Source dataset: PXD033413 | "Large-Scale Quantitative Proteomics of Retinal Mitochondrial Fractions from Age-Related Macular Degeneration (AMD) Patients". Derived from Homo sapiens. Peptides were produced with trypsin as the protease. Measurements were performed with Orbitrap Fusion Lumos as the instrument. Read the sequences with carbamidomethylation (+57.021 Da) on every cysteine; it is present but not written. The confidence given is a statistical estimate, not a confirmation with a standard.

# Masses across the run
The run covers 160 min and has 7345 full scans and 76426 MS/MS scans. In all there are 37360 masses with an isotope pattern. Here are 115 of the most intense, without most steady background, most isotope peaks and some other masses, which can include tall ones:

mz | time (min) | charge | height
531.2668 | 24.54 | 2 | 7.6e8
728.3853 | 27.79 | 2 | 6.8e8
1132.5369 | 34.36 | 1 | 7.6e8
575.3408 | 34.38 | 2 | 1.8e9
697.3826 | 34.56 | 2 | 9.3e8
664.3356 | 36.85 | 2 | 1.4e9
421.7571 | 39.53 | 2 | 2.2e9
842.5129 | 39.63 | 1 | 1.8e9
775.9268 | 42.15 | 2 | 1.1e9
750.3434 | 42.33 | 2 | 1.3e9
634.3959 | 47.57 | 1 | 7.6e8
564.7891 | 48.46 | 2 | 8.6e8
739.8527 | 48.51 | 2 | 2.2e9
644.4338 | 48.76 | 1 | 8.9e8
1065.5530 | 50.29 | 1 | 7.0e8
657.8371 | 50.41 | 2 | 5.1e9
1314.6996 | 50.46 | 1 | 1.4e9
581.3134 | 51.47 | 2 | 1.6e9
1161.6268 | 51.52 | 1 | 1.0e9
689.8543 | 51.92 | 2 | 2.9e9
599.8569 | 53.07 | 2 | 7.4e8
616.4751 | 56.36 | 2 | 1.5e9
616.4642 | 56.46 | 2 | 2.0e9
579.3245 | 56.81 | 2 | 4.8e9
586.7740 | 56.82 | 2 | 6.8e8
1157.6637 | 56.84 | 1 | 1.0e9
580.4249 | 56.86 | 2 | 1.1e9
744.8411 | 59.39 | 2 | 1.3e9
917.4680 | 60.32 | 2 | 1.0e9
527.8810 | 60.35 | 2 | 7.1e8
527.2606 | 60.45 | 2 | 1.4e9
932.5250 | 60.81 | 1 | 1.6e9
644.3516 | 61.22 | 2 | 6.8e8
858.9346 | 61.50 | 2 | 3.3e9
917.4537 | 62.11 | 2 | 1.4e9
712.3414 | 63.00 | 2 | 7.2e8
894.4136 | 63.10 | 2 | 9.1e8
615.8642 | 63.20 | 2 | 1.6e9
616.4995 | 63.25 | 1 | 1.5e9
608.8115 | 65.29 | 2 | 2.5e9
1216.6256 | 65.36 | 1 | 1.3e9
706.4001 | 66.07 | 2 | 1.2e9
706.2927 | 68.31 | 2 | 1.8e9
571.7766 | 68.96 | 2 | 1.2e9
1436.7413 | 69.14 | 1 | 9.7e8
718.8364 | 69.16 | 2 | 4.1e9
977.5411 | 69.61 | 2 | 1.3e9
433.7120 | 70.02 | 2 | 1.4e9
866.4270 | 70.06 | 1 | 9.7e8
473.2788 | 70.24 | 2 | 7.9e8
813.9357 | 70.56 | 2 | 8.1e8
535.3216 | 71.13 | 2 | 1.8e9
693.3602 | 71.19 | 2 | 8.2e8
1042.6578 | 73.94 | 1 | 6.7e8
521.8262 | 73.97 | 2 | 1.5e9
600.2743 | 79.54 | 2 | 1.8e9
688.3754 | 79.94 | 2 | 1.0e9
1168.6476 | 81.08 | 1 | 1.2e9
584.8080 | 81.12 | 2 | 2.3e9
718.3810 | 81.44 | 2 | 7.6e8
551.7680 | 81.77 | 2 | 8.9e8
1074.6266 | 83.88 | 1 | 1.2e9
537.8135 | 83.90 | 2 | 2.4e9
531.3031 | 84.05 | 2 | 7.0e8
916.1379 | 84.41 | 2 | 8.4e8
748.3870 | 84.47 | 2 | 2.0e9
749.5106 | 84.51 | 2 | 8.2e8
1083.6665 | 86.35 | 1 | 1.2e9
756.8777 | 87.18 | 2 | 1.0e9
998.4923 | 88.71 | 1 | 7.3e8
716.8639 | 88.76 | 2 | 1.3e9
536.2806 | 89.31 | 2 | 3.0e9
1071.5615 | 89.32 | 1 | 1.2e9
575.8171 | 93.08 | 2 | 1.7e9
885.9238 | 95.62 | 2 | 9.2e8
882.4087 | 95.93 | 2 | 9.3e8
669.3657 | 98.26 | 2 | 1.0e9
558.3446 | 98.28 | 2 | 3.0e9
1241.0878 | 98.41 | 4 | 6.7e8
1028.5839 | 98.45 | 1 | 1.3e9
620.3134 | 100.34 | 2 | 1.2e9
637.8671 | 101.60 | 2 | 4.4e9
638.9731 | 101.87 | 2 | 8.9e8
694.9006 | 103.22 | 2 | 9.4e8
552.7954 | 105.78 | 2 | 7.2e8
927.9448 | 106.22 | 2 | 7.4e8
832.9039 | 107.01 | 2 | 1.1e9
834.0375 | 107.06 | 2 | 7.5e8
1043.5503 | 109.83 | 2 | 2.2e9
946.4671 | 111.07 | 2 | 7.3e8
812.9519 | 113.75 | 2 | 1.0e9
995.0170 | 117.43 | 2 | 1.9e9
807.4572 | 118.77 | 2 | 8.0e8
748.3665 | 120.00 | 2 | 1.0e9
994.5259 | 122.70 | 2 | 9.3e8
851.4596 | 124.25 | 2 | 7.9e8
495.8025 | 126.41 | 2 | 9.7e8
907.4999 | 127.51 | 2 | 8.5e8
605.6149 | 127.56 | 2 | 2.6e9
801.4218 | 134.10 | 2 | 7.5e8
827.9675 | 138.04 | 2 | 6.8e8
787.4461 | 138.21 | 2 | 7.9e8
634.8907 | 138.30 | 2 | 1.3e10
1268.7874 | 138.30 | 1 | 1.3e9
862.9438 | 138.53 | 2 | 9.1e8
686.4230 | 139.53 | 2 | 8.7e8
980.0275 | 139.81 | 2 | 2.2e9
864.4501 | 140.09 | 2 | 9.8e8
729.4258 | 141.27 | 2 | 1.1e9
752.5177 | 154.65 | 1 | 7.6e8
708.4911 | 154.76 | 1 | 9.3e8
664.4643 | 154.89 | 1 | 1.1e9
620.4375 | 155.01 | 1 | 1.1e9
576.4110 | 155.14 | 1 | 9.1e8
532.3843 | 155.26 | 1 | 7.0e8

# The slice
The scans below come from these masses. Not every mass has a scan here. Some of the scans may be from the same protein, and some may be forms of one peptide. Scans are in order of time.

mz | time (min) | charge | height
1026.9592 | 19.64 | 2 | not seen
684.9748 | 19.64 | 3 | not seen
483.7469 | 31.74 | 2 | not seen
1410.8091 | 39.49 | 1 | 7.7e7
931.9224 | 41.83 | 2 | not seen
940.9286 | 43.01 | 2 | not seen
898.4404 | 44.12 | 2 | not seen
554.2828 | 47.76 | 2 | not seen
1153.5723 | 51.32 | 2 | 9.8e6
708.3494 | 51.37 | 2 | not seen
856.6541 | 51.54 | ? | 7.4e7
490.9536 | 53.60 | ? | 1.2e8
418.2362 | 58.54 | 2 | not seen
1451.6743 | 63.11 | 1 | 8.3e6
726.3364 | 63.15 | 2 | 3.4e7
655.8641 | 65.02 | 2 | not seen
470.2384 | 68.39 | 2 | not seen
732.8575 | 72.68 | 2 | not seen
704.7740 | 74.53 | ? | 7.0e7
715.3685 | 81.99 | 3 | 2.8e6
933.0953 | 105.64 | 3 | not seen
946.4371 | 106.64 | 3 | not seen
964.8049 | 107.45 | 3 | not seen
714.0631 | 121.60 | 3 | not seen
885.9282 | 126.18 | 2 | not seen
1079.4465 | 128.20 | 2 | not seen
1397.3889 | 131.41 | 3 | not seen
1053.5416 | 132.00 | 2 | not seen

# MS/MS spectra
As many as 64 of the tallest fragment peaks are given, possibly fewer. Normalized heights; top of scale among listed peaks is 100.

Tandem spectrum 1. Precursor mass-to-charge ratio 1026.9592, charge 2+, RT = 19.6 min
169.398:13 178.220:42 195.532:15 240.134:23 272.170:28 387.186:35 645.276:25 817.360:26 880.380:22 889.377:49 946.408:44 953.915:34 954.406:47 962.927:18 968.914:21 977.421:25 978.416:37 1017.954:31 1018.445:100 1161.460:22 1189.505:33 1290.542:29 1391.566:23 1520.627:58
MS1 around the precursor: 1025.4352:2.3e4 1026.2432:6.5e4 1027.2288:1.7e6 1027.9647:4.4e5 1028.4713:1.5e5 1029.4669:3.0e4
Proposed peptide: RMQNDTAENETTEKEEK
Chance of being right: 0.99
Ions assigned: 387.186 y3-18 | 645.276 b5 | 817.360 b7 | 880.380 b15-18^2+ | 889.377 b15^2+ | 946.408 b8 | 953.915 b16^2+ | 1017.954 parent-18^2+ | 1018.445 parent-17^2+ | 1189.505 b10 | 1290.542 b11 | 1391.566 b12 | 1520.627 b13

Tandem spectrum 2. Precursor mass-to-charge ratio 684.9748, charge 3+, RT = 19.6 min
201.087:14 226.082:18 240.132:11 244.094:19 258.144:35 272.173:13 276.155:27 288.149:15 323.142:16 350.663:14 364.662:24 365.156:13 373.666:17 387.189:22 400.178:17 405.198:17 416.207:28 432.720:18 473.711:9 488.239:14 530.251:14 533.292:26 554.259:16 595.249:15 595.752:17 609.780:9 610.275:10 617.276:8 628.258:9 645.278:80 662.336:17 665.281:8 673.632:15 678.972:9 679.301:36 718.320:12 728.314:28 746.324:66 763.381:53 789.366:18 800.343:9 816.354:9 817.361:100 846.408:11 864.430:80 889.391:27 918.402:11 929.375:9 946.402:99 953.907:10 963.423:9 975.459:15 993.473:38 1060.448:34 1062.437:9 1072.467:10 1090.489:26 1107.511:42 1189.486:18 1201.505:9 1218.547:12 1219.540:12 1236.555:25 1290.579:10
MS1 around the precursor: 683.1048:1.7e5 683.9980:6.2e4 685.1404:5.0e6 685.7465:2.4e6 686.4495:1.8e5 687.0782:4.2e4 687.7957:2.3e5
The same neutral mass as scan 1, at another charge and at about the same time. The peaks in common include that scan's b5, b7, b8, b10, b15^2+ and b16^2+.
Proposed peptide: RMQNDTAENETTEKEEK
Chance of being right: 0.99
Ions assigned: 201.087 internal-AE | 226.082 internal-EN-18 | 244.094 internal-EN | 258.144 y2-18 | 276.155 y2 | 288.149 b2 | 323.142 b5^2+ | 364.662 b6-18^2+ | 365.156 b6-17^2+ | 373.666 b6^2+ | 387.189 y3-18 | 400.178 b7-18^2+ | 405.198 y3 | 416.207 b3 | 432.720 y7^2+ | 488.239 y8-18^2+ | 530.251 b4 | 533.292 y4 | 554.259 y9^2+ | 595.249 b10^2+ | 595.752 b10^2+ isotope | 609.780 y10-18^2+ | 610.275 y10-17^2+ | 645.278 b5 | 662.336 y5 | 678.972 parent-18^3+ | 679.301 parent-17^3+ | 728.314 b6-18 | 746.324 b6 | 763.381 y6 | 789.366 a7 | 800.343 b7-17 | 816.354 b14-17^2+ | 817.361 b7 | 864.430 y7 | 889.391 b15^2+ | 929.375 b8-17 | 946.402 b8 | 953.907 b16^2+ | 975.459 y8-18 | 993.473 y8 | 1060.448 b9 | 1090.489 y9-17 | 1107.511 y9 | 1189.486 b10 | 1218.547 y10-18 | 1219.540 y10-17 | 1236.555 y10 | 1290.579 y11-17

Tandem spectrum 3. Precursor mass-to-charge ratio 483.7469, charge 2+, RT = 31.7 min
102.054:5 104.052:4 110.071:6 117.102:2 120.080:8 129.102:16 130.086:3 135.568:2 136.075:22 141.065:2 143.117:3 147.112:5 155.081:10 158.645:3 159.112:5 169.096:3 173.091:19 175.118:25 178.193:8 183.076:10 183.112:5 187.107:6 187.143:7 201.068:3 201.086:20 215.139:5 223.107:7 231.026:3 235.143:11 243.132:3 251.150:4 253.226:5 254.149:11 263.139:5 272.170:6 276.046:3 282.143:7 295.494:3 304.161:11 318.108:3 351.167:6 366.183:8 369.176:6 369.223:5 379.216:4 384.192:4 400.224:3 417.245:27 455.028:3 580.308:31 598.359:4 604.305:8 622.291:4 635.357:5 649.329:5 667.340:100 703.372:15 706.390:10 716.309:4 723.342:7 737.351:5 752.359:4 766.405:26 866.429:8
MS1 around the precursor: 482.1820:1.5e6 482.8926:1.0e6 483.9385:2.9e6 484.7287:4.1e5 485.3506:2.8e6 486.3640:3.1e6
Proposed peptide: EAVSYIER
Chance of being right: 0.99
Ions assigned: 102.054 a1 | 136.075 immonium Y | 159.112 internal-VS-28 | 169.096 internal-VS-18 | 173.091 a2 | 175.118 y1 | 183.076 b2-18 | 187.107 internal-VS | 201.086 b2 | 215.139 internal-IE-28 | 243.132 internal-IE | 282.143 b3-18 | 304.161 y2 | 369.176 b4-18 | 417.245 y3 | 580.308 y4 | 649.329 y5-18 | 667.340 y5 | 766.405 y6

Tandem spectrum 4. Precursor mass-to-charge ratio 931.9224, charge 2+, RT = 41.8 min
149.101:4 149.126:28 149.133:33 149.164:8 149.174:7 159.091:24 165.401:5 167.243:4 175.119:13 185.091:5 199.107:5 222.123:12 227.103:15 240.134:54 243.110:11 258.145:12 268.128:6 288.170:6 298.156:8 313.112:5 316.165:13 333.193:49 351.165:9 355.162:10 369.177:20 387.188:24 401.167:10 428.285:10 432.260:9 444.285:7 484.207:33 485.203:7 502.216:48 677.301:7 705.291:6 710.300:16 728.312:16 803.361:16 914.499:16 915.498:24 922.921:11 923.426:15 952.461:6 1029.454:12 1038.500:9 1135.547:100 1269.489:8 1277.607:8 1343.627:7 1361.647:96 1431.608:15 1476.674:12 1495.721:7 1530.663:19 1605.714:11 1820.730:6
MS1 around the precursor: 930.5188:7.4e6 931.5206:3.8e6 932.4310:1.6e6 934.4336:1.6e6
Proposed peptide: EKEDPEPSTD[-18.0106]GTYVWK
Chance of being right: 0.20
Alternatives: EKEDPEPSTDGT[-18.0106]YVWK - 0.05; EKEDPEPST[-18.0106]DGTYVWK - 0.05; EKEDPEPS[-18.0106]TDGTYVWK - 0.05; other - 0.65
Ions assigned for the first candidate: 159.091 immonium W | 185.091 internal-PS | 199.107 internal-PE-28 | 227.103 internal-PE | 240.134 b2-18 | 258.145 b2 | 316.165 y2-17 | 333.193 y2 | 369.177 b3-18 | 387.188 b3 | 432.260 y3 | 484.207 b4-18 | 502.216 b4 | 710.300 b6-18 | 728.312 b6 | 803.361 y14^2+ | 922.921 parent-18^2+ | 923.426 parent-17^2+ | 1038.500 y9 | 1135.547 y10 | 1343.627 y12-18 | 1361.647 y12 | 1431.608 b13 | 1476.674 y13 | 1530.663 b14 | 1605.714 y14

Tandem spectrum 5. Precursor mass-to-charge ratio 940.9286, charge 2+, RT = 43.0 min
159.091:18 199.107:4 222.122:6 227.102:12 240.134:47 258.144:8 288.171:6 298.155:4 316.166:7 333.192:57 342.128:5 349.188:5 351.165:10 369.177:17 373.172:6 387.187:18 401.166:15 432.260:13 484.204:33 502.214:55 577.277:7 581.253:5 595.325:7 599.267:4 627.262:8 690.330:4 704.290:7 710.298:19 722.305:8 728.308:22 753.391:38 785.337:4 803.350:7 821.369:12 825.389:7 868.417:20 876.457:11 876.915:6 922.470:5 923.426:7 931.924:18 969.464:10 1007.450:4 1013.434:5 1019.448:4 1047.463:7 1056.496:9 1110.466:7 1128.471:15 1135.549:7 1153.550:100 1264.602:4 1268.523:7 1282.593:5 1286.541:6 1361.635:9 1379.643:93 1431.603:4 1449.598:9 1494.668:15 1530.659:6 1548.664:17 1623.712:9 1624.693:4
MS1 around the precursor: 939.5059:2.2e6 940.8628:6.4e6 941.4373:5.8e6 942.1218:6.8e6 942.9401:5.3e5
Proposed peptide: EKEDPEPSTDGTYVWK
Chance of being right: 0.99
Ions assigned: 159.091 immonium W | 199.107 internal-PE-28 | 227.102 internal-PE | 240.134 b2-18 | 258.144 b2 | 316.166 y2-17 | 333.192 y2 | 342.128 internal-EDP | 369.177 b3-18 | 373.172 internal-KED | 387.187 b3 | 401.166 internal-PSTD | 432.260 y3 | 484.204 b4-18 | 502.214 b4 | 577.277 y10^2+ | 581.253 b5-18 | 595.325 y4 | 599.267 b5 | 627.262 internal-PEPSTD | 690.330 y12^2+ | 710.298 b6-18 | 728.308 b6 | 753.391 y6 | 803.350 y14-18^2+ | 868.417 y7 | 931.924 parent-18^2+ | 969.464 y8 | 1013.434 b9 | 1056.496 y9 | 1110.466 b10-18 | 1128.471 b10 | 1135.549 y10-18 | 1153.550 y10 | 1268.523 b12-18 | 1282.593 y11 | 1286.541 b12 | 1361.635 y12-18 | 1379.643 y12 | 1449.598 b13 | 1494.668 y13 | 1530.659 b14-18 | 1548.664 b14 | 1623.712 y14

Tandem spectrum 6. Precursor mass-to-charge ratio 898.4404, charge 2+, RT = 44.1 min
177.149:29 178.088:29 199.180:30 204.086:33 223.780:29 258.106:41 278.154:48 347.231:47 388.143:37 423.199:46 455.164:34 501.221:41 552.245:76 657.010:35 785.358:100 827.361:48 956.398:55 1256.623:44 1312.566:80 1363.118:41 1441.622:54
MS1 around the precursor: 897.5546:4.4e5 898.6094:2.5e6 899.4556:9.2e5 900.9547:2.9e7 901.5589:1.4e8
Proposed peptide: LIKEDQLEYQEEMK
Chance of being right: 0.90
Ions assigned: 199.180 a2 | 278.154 y2 | 785.358 y12^2+ | 827.361 y6 | 956.398 y7 | 1312.566 y10 | 1441.622 y11

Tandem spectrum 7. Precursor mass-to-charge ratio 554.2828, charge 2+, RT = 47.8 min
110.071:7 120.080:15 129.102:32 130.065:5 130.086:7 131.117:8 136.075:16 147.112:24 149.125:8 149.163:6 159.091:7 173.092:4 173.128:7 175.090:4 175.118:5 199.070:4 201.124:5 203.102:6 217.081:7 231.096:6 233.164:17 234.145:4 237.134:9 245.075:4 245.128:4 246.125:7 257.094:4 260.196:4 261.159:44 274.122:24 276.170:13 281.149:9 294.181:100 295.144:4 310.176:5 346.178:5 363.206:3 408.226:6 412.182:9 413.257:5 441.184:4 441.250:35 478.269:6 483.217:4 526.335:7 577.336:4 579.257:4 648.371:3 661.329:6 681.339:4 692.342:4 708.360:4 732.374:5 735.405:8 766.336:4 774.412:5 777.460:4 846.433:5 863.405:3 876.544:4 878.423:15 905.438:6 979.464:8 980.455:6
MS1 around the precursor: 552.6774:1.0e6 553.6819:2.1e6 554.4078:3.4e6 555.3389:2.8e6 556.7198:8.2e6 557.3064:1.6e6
Proposed peptide: KTWLDSMAR
Chance of being right: 0.90
Ions assigned: 159.091 immonium W | 175.118 y1 | 579.257 y5 | 692.342 y6 | 878.423 y7 | 979.464 y8

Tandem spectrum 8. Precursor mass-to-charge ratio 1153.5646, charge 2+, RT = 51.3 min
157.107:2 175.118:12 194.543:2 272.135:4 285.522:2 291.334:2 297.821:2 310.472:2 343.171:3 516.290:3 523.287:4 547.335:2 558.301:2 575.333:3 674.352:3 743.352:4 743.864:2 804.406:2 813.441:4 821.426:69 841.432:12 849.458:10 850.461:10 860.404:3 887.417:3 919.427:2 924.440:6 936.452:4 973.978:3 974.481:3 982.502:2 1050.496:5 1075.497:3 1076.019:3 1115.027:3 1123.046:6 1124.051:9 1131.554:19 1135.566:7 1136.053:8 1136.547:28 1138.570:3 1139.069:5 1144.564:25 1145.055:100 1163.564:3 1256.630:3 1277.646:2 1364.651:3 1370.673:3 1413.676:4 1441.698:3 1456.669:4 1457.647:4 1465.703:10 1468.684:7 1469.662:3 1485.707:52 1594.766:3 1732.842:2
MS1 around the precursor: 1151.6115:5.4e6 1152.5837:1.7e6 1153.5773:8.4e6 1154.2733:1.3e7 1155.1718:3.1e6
Proposed peptide: RLTGFHETSNINDFSAGVANR
Chance of being right: 0.99
Ions assigned: 157.107 y1-18 | 175.118 y1 | 272.135 y2-17 | 343.171 y3-17 | 516.290 y5 | 547.335 a5 | 558.301 b5-17 | 575.333 b5 | 674.352 y7 | 743.352 b13^2+ | 804.406 y8-17 | 813.441 a7 | 821.426 y8 | 841.432 b7 | 860.404 b15^2+ | 887.417 b16-17^2+ | 919.427 y9-17 | 924.440 b17^2+ | 936.452 y9 | 973.978 b18^2+ | 974.481 b18^2+ isotope | 1050.496 y10 | 1075.497 y20^2+ | 1144.564 parent-18^2+ | 1145.055 parent-17^2+ | 1163.564 y11 | 1256.630 b11 | 1277.646 y12 | 1364.651 y13 | 1370.673 b12 | 1465.703 y14 | 1468.684 b13-17 | 1485.707 b13 | 1594.766 y15

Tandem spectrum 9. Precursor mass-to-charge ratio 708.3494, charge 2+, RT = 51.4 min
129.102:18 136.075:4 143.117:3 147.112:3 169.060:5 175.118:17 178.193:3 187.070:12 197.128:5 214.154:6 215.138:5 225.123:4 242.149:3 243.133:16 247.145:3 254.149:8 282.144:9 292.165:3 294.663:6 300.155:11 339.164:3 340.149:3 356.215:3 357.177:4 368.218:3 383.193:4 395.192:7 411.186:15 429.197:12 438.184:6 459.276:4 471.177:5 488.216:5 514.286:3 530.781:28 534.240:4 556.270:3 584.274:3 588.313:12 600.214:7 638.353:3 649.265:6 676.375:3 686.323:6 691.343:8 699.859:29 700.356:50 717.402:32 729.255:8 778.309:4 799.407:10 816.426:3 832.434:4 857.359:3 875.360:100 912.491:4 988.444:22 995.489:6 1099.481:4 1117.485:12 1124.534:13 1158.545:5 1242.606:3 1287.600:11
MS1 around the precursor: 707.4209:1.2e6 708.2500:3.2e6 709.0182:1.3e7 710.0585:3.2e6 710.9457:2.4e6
Proposed peptide: KYEYDPNFAIR
Chance of being right: 0.90
Ions assigned: 136.075 immonium Y | 175.118 y1 | 292.165 b2 | 584.274 b4 | 717.402 y6 | 832.434 y7 | 995.489 y8 | 1124.534 y9 | 1287.600 y10

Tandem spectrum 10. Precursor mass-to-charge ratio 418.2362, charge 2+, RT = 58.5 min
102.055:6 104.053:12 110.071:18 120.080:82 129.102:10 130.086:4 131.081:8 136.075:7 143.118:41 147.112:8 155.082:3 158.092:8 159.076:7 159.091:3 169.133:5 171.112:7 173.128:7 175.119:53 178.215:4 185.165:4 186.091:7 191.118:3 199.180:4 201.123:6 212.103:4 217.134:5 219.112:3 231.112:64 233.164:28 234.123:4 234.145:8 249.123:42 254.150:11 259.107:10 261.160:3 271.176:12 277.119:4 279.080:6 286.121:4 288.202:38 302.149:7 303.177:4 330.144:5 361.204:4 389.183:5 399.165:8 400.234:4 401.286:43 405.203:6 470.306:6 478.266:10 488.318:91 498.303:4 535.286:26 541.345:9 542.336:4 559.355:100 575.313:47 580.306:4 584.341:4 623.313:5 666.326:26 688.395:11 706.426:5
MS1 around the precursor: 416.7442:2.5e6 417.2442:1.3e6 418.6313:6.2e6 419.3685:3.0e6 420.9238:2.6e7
Proposed peptide: EFASLIR
Chance of being right: 0.99
Ions assigned: 102.055 a1 | 120.080 immonium F | 131.081 internal-AS-28 | 158.092 y1-17 | 159.076 internal-AS | 173.128 internal-SL-28 | 175.119 y1 | 191.118 internal-FA-28 | 201.123 internal-SL | 219.112 internal-FA | 249.123 a2 | 259.107 b2-18 | 271.176 y2-17 | 277.119 b2 | 288.202 y2 | 330.144 b3-18 | 401.286 y3 | 470.306 y4-18 | 488.318 y4 | 541.345 y5-18 | 559.355 y5 | 706.426 y6

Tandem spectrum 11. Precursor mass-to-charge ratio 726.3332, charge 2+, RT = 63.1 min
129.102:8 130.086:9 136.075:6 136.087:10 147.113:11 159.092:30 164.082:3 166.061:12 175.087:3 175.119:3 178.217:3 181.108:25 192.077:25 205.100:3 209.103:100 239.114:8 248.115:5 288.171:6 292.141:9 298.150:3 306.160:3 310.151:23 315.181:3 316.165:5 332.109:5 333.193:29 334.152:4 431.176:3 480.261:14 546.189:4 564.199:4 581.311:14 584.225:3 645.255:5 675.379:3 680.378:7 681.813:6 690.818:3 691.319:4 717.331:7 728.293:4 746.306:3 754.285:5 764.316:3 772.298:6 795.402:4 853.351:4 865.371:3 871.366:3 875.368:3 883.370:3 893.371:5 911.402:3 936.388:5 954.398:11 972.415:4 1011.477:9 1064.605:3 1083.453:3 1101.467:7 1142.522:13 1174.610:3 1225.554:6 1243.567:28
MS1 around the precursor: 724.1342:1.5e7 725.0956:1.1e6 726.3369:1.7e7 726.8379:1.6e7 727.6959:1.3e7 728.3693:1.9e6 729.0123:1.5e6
Proposed peptide: AHTMTDDVTFWK
Chance of being right: 0.99
Ions assigned: 129.102 y1-18 | 130.086 y1-17 | 147.113 y1 | 159.092 immonium W | 181.108 a2 | 209.103 b2 | 239.114 internal-HT | 292.141 b3-18 | 310.151 b3 | 315.181 y2-18 | 316.165 y2-17 | 332.109 internal-TDD | 333.193 y2 | 431.176 internal-TDDV | 480.261 y3 | 581.311 y4 | 680.378 y5 | 681.813 y11-18^2+ | 690.818 y11^2+ | 691.319 y11^2+ isotope | 717.331 parent-18^2+ | 754.285 b7-18 | 772.298 b7 | 795.402 y6 | 853.351 b8-18 | 871.366 b8 | 954.398 b9-18 | 972.415 b9 | 1011.477 y8 | 1101.467 b10-18 | 1142.522 y9 | 1225.554 y10-18 | 1243.567 y10

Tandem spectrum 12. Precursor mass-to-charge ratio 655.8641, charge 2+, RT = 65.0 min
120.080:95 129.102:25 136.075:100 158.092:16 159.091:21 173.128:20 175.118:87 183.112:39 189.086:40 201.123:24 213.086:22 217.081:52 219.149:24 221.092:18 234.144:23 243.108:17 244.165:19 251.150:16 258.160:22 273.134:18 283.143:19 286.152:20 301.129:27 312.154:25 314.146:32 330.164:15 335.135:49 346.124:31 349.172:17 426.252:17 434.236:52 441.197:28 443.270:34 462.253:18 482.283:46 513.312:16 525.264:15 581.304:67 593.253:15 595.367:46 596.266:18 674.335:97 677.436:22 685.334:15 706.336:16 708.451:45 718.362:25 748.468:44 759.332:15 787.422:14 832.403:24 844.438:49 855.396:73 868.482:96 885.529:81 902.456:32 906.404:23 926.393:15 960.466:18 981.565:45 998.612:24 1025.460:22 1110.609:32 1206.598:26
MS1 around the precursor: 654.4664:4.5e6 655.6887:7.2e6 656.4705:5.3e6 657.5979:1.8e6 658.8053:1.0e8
Proposed peptide: VTELCLLAVHR
Chance of being right: 0.99
Ions assigned: 158.092 y1-17 | 173.128 a2 | 175.118 y1 | 183.112 b2-18 | 201.123 b2 | 312.154 b3-18 | 330.164 b3 | 482.283 y4 | 595.367 y5 | 708.451 y6 | 868.482 y7 | 981.565 y8 | 1110.609 y9

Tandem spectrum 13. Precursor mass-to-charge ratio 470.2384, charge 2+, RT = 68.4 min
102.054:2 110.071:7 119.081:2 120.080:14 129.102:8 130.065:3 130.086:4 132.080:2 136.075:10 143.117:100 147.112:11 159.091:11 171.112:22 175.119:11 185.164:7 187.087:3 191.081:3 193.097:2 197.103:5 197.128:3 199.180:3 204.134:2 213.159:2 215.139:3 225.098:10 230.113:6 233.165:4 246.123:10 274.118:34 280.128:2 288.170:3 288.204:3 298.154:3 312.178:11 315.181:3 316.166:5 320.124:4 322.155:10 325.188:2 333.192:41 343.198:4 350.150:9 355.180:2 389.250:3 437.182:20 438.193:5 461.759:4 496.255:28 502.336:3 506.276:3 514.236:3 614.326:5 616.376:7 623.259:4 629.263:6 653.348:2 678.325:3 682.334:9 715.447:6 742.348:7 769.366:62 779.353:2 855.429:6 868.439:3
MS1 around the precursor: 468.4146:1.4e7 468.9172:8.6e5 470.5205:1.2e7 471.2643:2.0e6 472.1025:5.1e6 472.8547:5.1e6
Proposed peptide: AVSWYWK
Chance of being right: 0.99
Ions assigned: 129.102 y1-18 | 130.086 y1-17 | 136.075 immonium Y | 143.117 a2 | 147.112 y1 | 159.091 immonium W | 171.112 b2 | 246.123 internal-SW-28 | 274.118 internal-SW | 315.181 y2-18 | 316.166 y2-17 | 322.155 internal-WY-28 | 333.192 y2 | 350.150 internal-WY | 437.182 internal-SWY | 496.255 y3 | 623.259 internal-SWYW | 682.334 y4 | 769.366 y5 | 868.439 y6

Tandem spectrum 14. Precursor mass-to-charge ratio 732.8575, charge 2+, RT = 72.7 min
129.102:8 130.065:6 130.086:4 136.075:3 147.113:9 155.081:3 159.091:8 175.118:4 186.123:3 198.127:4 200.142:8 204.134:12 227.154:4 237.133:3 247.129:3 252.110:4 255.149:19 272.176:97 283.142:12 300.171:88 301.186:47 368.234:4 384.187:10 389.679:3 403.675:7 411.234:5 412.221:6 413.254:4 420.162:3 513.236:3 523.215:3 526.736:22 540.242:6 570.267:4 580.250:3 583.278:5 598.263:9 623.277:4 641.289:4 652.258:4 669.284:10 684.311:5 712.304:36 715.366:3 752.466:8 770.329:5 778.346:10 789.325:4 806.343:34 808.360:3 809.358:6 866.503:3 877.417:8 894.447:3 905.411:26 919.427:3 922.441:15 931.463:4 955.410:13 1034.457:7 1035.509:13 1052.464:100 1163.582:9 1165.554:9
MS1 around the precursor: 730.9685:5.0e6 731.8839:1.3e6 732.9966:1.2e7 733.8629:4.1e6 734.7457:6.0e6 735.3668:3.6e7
Proposed peptide: WLIPGQEQEHVE
Chance of being right: 0.99
Ions assigned: 155.081 internal-PG | 159.091 immonium W | 237.133 internal-HV | 247.129 y2 | 272.176 a2 | 283.142 internal-PGQ | 300.171 b2 | 384.187 y3 | 413.254 b3 | 513.236 y4 | 526.736 y9^2+ | 540.242 internal-PGQEQ | 583.278 y10^2+ | 623.277 y5-18 | 641.289 y5 | 669.284 internal-PGQEQE | 770.329 y6 | 955.410 y8 | 1034.457 y9-18 | 1052.464 y9 | 1165.554 y10

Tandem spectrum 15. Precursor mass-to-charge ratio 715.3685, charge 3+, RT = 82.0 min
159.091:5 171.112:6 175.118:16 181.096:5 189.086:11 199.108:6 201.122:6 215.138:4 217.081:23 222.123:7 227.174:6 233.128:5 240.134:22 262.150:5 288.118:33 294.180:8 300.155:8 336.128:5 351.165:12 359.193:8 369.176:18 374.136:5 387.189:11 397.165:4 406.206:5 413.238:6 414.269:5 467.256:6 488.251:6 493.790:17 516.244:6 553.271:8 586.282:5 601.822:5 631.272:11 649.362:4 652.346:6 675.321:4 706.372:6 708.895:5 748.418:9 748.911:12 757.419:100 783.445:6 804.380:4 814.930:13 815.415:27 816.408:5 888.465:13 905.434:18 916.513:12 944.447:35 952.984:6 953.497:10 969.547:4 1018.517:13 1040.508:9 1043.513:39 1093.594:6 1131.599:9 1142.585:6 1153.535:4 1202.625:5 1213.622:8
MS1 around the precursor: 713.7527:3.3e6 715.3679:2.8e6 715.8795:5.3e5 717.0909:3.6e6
Proposed peptide: [-17.0265]-QKEFDPTITDASLSLPSRR
Chance of being right: 0.99
Ions assigned: 171.112 internal-PT-28 | 175.118 y1 | 181.096 internal-PT-18 | 189.086 internal-TD-28 | 199.108 internal-PT | 201.122 internal-SL | 215.138 internal-TI | 217.081 internal-TD | 222.123 b2-18 | 240.134 b2 | 288.118 internal-TDA | 351.165 b3-18 | 359.193 internal-ASLS | 369.176 b3 | 387.189 internal-DASL | 413.238 internal-PTIT | 488.251 a4 | 493.790 y9^2+ | 516.244 b4 | 601.822 y11^2+ | 631.272 b5 | 649.362 y12-18^2+ | 708.895 y13^2+ | 748.418 y14-18^2+ | 748.911 y14-17^2+ | 757.419 y14^2+ | 814.930 y15^2+ | 815.415 b15^2+ | 888.465 y16^2+ | 952.984 y17^2+ | 969.547 y9-17 | 1043.513 b9

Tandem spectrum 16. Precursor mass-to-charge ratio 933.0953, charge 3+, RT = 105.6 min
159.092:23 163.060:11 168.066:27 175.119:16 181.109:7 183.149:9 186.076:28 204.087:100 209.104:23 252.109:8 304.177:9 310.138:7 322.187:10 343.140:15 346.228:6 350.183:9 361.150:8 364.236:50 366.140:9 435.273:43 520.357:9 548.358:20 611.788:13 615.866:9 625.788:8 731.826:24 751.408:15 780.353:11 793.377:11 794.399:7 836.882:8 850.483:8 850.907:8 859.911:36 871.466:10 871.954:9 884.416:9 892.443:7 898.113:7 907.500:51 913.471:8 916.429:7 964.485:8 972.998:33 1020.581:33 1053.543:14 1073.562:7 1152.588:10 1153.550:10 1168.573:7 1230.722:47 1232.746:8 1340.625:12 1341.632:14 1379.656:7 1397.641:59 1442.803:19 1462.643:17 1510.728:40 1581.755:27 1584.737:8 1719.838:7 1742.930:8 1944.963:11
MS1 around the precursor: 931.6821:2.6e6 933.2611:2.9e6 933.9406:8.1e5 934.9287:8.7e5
Proposed peptide: LLHALGGDDFLGMLN[+1054.3700]R at M+1
Chance of being right: 0.90
Ions assigned: 168.066 oxonium HexNAc-2H2O | 175.119 y1 | 186.076 oxonium HexNAc-H2O | 204.087 oxonium HexNAc | 322.187 internal-LHA | 346.228 b3-18 | 364.236 b3 | 366.140 oxonium HexHexNAc | 435.273 b4 | 548.358 b5 | 871.466 Y0^2+ | 892.443 b9 | 972.998 Y1^2+ | 1152.588 b11 | 1944.963 Y1

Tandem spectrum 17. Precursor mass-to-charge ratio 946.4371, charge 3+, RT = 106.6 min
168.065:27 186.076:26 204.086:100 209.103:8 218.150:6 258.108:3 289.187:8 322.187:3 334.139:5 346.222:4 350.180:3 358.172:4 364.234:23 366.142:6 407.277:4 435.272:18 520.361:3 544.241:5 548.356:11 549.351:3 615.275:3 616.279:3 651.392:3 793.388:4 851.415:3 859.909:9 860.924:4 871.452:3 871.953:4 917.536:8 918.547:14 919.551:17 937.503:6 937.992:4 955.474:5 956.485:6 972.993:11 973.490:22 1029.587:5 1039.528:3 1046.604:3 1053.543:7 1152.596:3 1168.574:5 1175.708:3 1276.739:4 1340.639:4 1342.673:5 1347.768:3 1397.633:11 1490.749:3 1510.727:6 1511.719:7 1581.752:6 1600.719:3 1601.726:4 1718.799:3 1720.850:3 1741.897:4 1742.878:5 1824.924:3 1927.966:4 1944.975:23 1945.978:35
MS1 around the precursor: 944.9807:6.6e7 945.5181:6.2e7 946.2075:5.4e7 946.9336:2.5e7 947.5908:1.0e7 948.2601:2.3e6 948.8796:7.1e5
Proposed peptide: LLHALGGDDFLGMLN[+1095.3966]R
Chance of being right: 0.90
Ions assigned: 168.065 oxonium HexNAc-2H2O | 186.076 oxonium HexNAc-H2O | 204.086 oxonium HexNAc | 209.103 internal-HA | 322.187 internal-LHA | 346.222 b3-18 | 364.234 b3 | 366.142 oxonium HexHexNAc | 407.277 a4 | 435.272 b4 | 520.361 a5 | 548.356 b5 | 871.452 Y0^2+ | 871.953 Y0^2+ isotope | 972.993 Y1^2+ | 973.490 Y1^2+ isotope | 1039.528 b10 | 1152.596 b11 | 1741.897 Y0 | 1944.975 Y1 | 1945.978 Y1 isotope

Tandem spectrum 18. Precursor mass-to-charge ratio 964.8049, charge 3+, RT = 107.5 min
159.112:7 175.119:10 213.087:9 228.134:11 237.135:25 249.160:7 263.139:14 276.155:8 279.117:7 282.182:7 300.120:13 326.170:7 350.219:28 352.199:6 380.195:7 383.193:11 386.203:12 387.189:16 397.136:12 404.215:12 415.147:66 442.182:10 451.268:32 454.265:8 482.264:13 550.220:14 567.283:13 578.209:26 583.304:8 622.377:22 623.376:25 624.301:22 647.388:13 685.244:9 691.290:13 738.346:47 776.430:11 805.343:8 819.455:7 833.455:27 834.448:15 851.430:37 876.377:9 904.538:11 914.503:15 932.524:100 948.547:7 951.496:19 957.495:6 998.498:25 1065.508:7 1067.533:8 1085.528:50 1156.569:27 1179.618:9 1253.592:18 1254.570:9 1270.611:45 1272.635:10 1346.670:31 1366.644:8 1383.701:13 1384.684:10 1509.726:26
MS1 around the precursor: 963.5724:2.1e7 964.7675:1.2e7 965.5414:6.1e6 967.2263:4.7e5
Proposed peptide: VHLTPVEGVPDSDYINASFINGYQEK
Chance of being right: 0.99
Ions assigned: 213.087 internal-PD | 228.134 internal-IN | 237.135 b2 | 276.155 y2 | 300.120 internal-PDS | 326.170 internal-PVE | 350.219 b3 | 352.199 internal-HLT | 383.193 internal-PVEG | 386.203 y3-18 | 387.189 y3-17 | 404.215 y3 | 415.147 internal-PDSD | 451.268 b4 | 482.264 internal-PVEGV | 567.283 y4 | 578.209 internal-PDSDY | 624.301 y5 | 647.388 b6 | 738.346 y6 | 776.430 b7 | 833.455 b8 | 851.430 y7 | 932.524 b9 | 998.498 y8 | 1085.528 y9 | 1156.569 y10 | 1253.592 y11-17 | 1270.611 y11 | 1346.670 b13 | 1383.701 y12 | 1509.726 b14

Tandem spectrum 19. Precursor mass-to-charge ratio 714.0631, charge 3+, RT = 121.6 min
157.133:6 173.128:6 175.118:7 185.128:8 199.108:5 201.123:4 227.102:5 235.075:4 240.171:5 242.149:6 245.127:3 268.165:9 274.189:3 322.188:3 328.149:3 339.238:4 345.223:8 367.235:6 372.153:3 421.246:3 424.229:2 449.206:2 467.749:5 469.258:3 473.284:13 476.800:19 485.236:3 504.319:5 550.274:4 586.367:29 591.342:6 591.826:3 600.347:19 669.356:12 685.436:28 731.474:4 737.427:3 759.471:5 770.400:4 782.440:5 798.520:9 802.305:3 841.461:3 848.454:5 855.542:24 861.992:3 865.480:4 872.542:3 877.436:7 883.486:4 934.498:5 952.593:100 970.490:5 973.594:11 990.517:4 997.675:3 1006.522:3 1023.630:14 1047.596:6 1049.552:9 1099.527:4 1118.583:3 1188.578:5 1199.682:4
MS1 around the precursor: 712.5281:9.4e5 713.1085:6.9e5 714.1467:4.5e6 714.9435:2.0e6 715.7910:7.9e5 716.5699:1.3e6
Proposed peptide: LALQQDLTSM[+15.9949]APGLVIQAVR
Chance of being right: 0.99
Ions assigned: 157.133 a2 | 175.118 y1 | 185.128 b2 | 235.075 internal-SM[+15.9949] | 242.149 internal-LQ | 268.165 internal-PGL | 274.189 y2 | 345.223 y3 | 367.235 internal-PGLV | 372.153 internal-QQD | 449.206 internal-LTSM[+15.9949] | 473.284 y4 | 476.800 y9^2+ | 485.236 internal-LQQD | 586.367 y5 | 669.356 b6 | 685.436 y6 | 782.440 b7 | 798.520 y7 | 855.542 y8 | 865.480 b8-18 | 883.486 b8 | 952.593 y9 | 1023.630 y10 | 1188.578 b11

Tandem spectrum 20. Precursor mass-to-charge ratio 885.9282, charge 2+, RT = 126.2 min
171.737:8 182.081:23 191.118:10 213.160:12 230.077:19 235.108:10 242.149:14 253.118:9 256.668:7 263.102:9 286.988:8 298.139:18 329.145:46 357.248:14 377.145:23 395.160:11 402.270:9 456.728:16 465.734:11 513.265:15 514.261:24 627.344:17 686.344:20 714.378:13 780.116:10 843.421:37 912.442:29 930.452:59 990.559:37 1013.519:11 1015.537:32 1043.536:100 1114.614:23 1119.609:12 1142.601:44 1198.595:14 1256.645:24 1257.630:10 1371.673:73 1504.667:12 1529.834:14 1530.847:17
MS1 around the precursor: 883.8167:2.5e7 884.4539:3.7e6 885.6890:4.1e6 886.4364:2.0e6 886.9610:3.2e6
Proposed peptide: RLEDLSESIVNDFAY
Chance of being right: 0.99
Ions assigned: 182.081 y1 | 213.160 internal-IV | 230.077 internal-ND | 235.108 y2-18 | 253.118 y2 | 263.102 internal-DF | 329.145 internal-VND | 377.145 internal-NDF | 456.728 b8-18^2+ | 465.734 b8^2+ | 513.265 b9-18^2+ | 514.261 b4 | 627.344 b5 | 686.344 b12^2+ | 714.378 b6 | 843.421 b7 | 912.442 b8-18 | 930.452 b8 | 1015.537 a9 | 1043.536 b9 | 1114.614 a10 | 1142.601 b10 | 1256.645 b11 | 1371.673 b12

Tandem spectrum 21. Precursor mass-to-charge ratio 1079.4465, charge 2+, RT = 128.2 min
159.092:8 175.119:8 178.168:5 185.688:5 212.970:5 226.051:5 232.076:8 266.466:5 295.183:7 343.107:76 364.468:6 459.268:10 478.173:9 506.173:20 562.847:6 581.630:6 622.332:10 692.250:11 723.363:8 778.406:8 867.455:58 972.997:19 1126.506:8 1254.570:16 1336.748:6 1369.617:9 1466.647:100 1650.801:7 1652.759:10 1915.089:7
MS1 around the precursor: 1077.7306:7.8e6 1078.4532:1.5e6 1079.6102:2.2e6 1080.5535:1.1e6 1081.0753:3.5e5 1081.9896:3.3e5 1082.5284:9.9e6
Proposed peptide: CAQ[-17.0265]YWPDQGCWTYGNIR
Chance of being right: 0.75
Alternatives: other - 0.25
Ions assigned: 159.092 immonium W | 175.119 y1 | 232.076 b2 | 343.107 b3 | 459.268 y4 | 478.173 a4 | 506.173 b4 | 622.332 y5 | 692.250 b5 | 1126.506 y9 | 1254.570 y10 | 1369.617 y11 | 1466.647 y12

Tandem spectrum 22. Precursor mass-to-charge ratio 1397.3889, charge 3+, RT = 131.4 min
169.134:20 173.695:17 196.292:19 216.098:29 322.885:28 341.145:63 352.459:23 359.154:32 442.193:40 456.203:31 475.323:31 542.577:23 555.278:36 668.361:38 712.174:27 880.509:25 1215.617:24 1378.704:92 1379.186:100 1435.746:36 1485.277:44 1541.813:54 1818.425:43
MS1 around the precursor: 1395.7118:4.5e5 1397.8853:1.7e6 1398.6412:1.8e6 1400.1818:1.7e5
Proposed peptide: [+42.0106]-TSQPVPNETIIVLPSNVINFSQAEKPEPTNQGQDSLKK
Chance of being right: 0.60
Alternatives: other - 0.40
Ions assigned: 216.098 internal-SQ | 341.145 b3-18 | 359.154 b3 | 442.193 internal-PNET | 456.203 b4 | 475.323 y4 | 555.278 b5 | 668.361 internal-PNETII | 1215.617 y11 | 1378.704 y25^2+ | 1818.425 y33^2+

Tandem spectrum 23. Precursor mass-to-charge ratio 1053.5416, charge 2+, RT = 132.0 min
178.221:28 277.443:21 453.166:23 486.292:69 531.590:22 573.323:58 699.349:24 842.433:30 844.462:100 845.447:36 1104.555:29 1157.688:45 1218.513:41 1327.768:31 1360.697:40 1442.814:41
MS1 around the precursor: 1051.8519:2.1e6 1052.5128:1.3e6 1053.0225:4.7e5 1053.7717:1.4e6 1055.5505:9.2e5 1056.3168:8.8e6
Proposed peptide: SSSSESVDAVLSLSALSPEIK
Chance of being right: 0.90
Ions assigned: 486.292 y4 | 573.323 y5 | 844.462 y8 | 1157.688 y11 | 1327.768 y13 | 1442.814 y14

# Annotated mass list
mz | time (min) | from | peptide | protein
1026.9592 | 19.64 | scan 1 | RMQNDTAENETTEKEEK | CALD1
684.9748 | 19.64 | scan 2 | RMQNDTAENETTEKEEK | CALD1
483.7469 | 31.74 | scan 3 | EAVSYIER | ARSD
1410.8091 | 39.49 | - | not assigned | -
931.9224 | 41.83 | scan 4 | EKEDPEPSTD[-18.0106]GTYVWK (only a guess) | PCYOX1, if the peptide is right
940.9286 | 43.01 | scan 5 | EKEDPEPSTDGTYVWK | PCYOX1
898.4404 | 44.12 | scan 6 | LIKEDQLEYQEEMK | DOCK9
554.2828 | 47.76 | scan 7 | KTWLDSMAR | DOCK9
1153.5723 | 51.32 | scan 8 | RLTGFHETSNINDFSAGVANR | GLUL
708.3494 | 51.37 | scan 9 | KYEYDPNFAIR | NT5DC3
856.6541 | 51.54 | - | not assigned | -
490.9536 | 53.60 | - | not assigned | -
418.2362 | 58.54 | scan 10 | EFASLIR | TMCC2
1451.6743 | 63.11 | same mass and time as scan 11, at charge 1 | AHTMTDDVTFWK | CLTC
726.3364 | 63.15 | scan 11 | AHTMTDDVTFWK | CLTC
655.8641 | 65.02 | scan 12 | VTELCLLAVHR | TREX1
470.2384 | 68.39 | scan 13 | AVSWYWK | SLC6A20
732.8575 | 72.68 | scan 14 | WLIPGQEQEHVE | TXNDC15
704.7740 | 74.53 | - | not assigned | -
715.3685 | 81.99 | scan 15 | [-17.0265]-QKEFDPTITDASLSLPSRR | CALD1
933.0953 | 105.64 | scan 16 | LLHALGGDDFLGMLN[+1054.3700]R at M+1 | PCYOX1
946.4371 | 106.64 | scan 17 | LLHALGGDDFLGMLN[+1095.3966]R | PCYOX1
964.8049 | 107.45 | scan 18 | VHLTPVEGVPDSDYINASFINGYQEK | PTPRA
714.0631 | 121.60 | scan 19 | LALQQDLTSM[+15.9949]APGLVIQAVR | ERLIN2
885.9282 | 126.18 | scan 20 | RLEDLSESIVNDFAY | TMED10
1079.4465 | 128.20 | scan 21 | CAQ[-17.0265]YWPDQGCWTYGNIR (uncertain) | PTPRA, if the peptide is right
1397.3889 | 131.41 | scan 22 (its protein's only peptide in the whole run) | [+42.0106]-TSQPVPNETIIVLPSNVINFSQAEKPEPTNQGQDSLKK (uncertain) | MS4A6A, if the peptide is right (rests on one peptide)
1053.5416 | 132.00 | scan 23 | SSSSESVDAVLSLSALSPEIK | CHRNA3

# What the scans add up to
- Scans 1, 2 and 15: 2 peptides of Caldesmon (CALD1, Q05682). These scans cover residues 118-152 of its 793 residues.
- Scans 5, 16 and 17: 2 peptides of Prenylcysteine oxidase 1 (PCYOX1, Q9UHG3). These scans cover residues 182-197 and 391-406 of its 505 residues. Scan 4 may belong here too.
- Scans 6 and 7: 2 peptides of Dedicator of cytokinesis protein 9 (DOCK9, Q9BZ29). These scans cover residues 1615-1623 and 2037-2050 of its 2069 residues.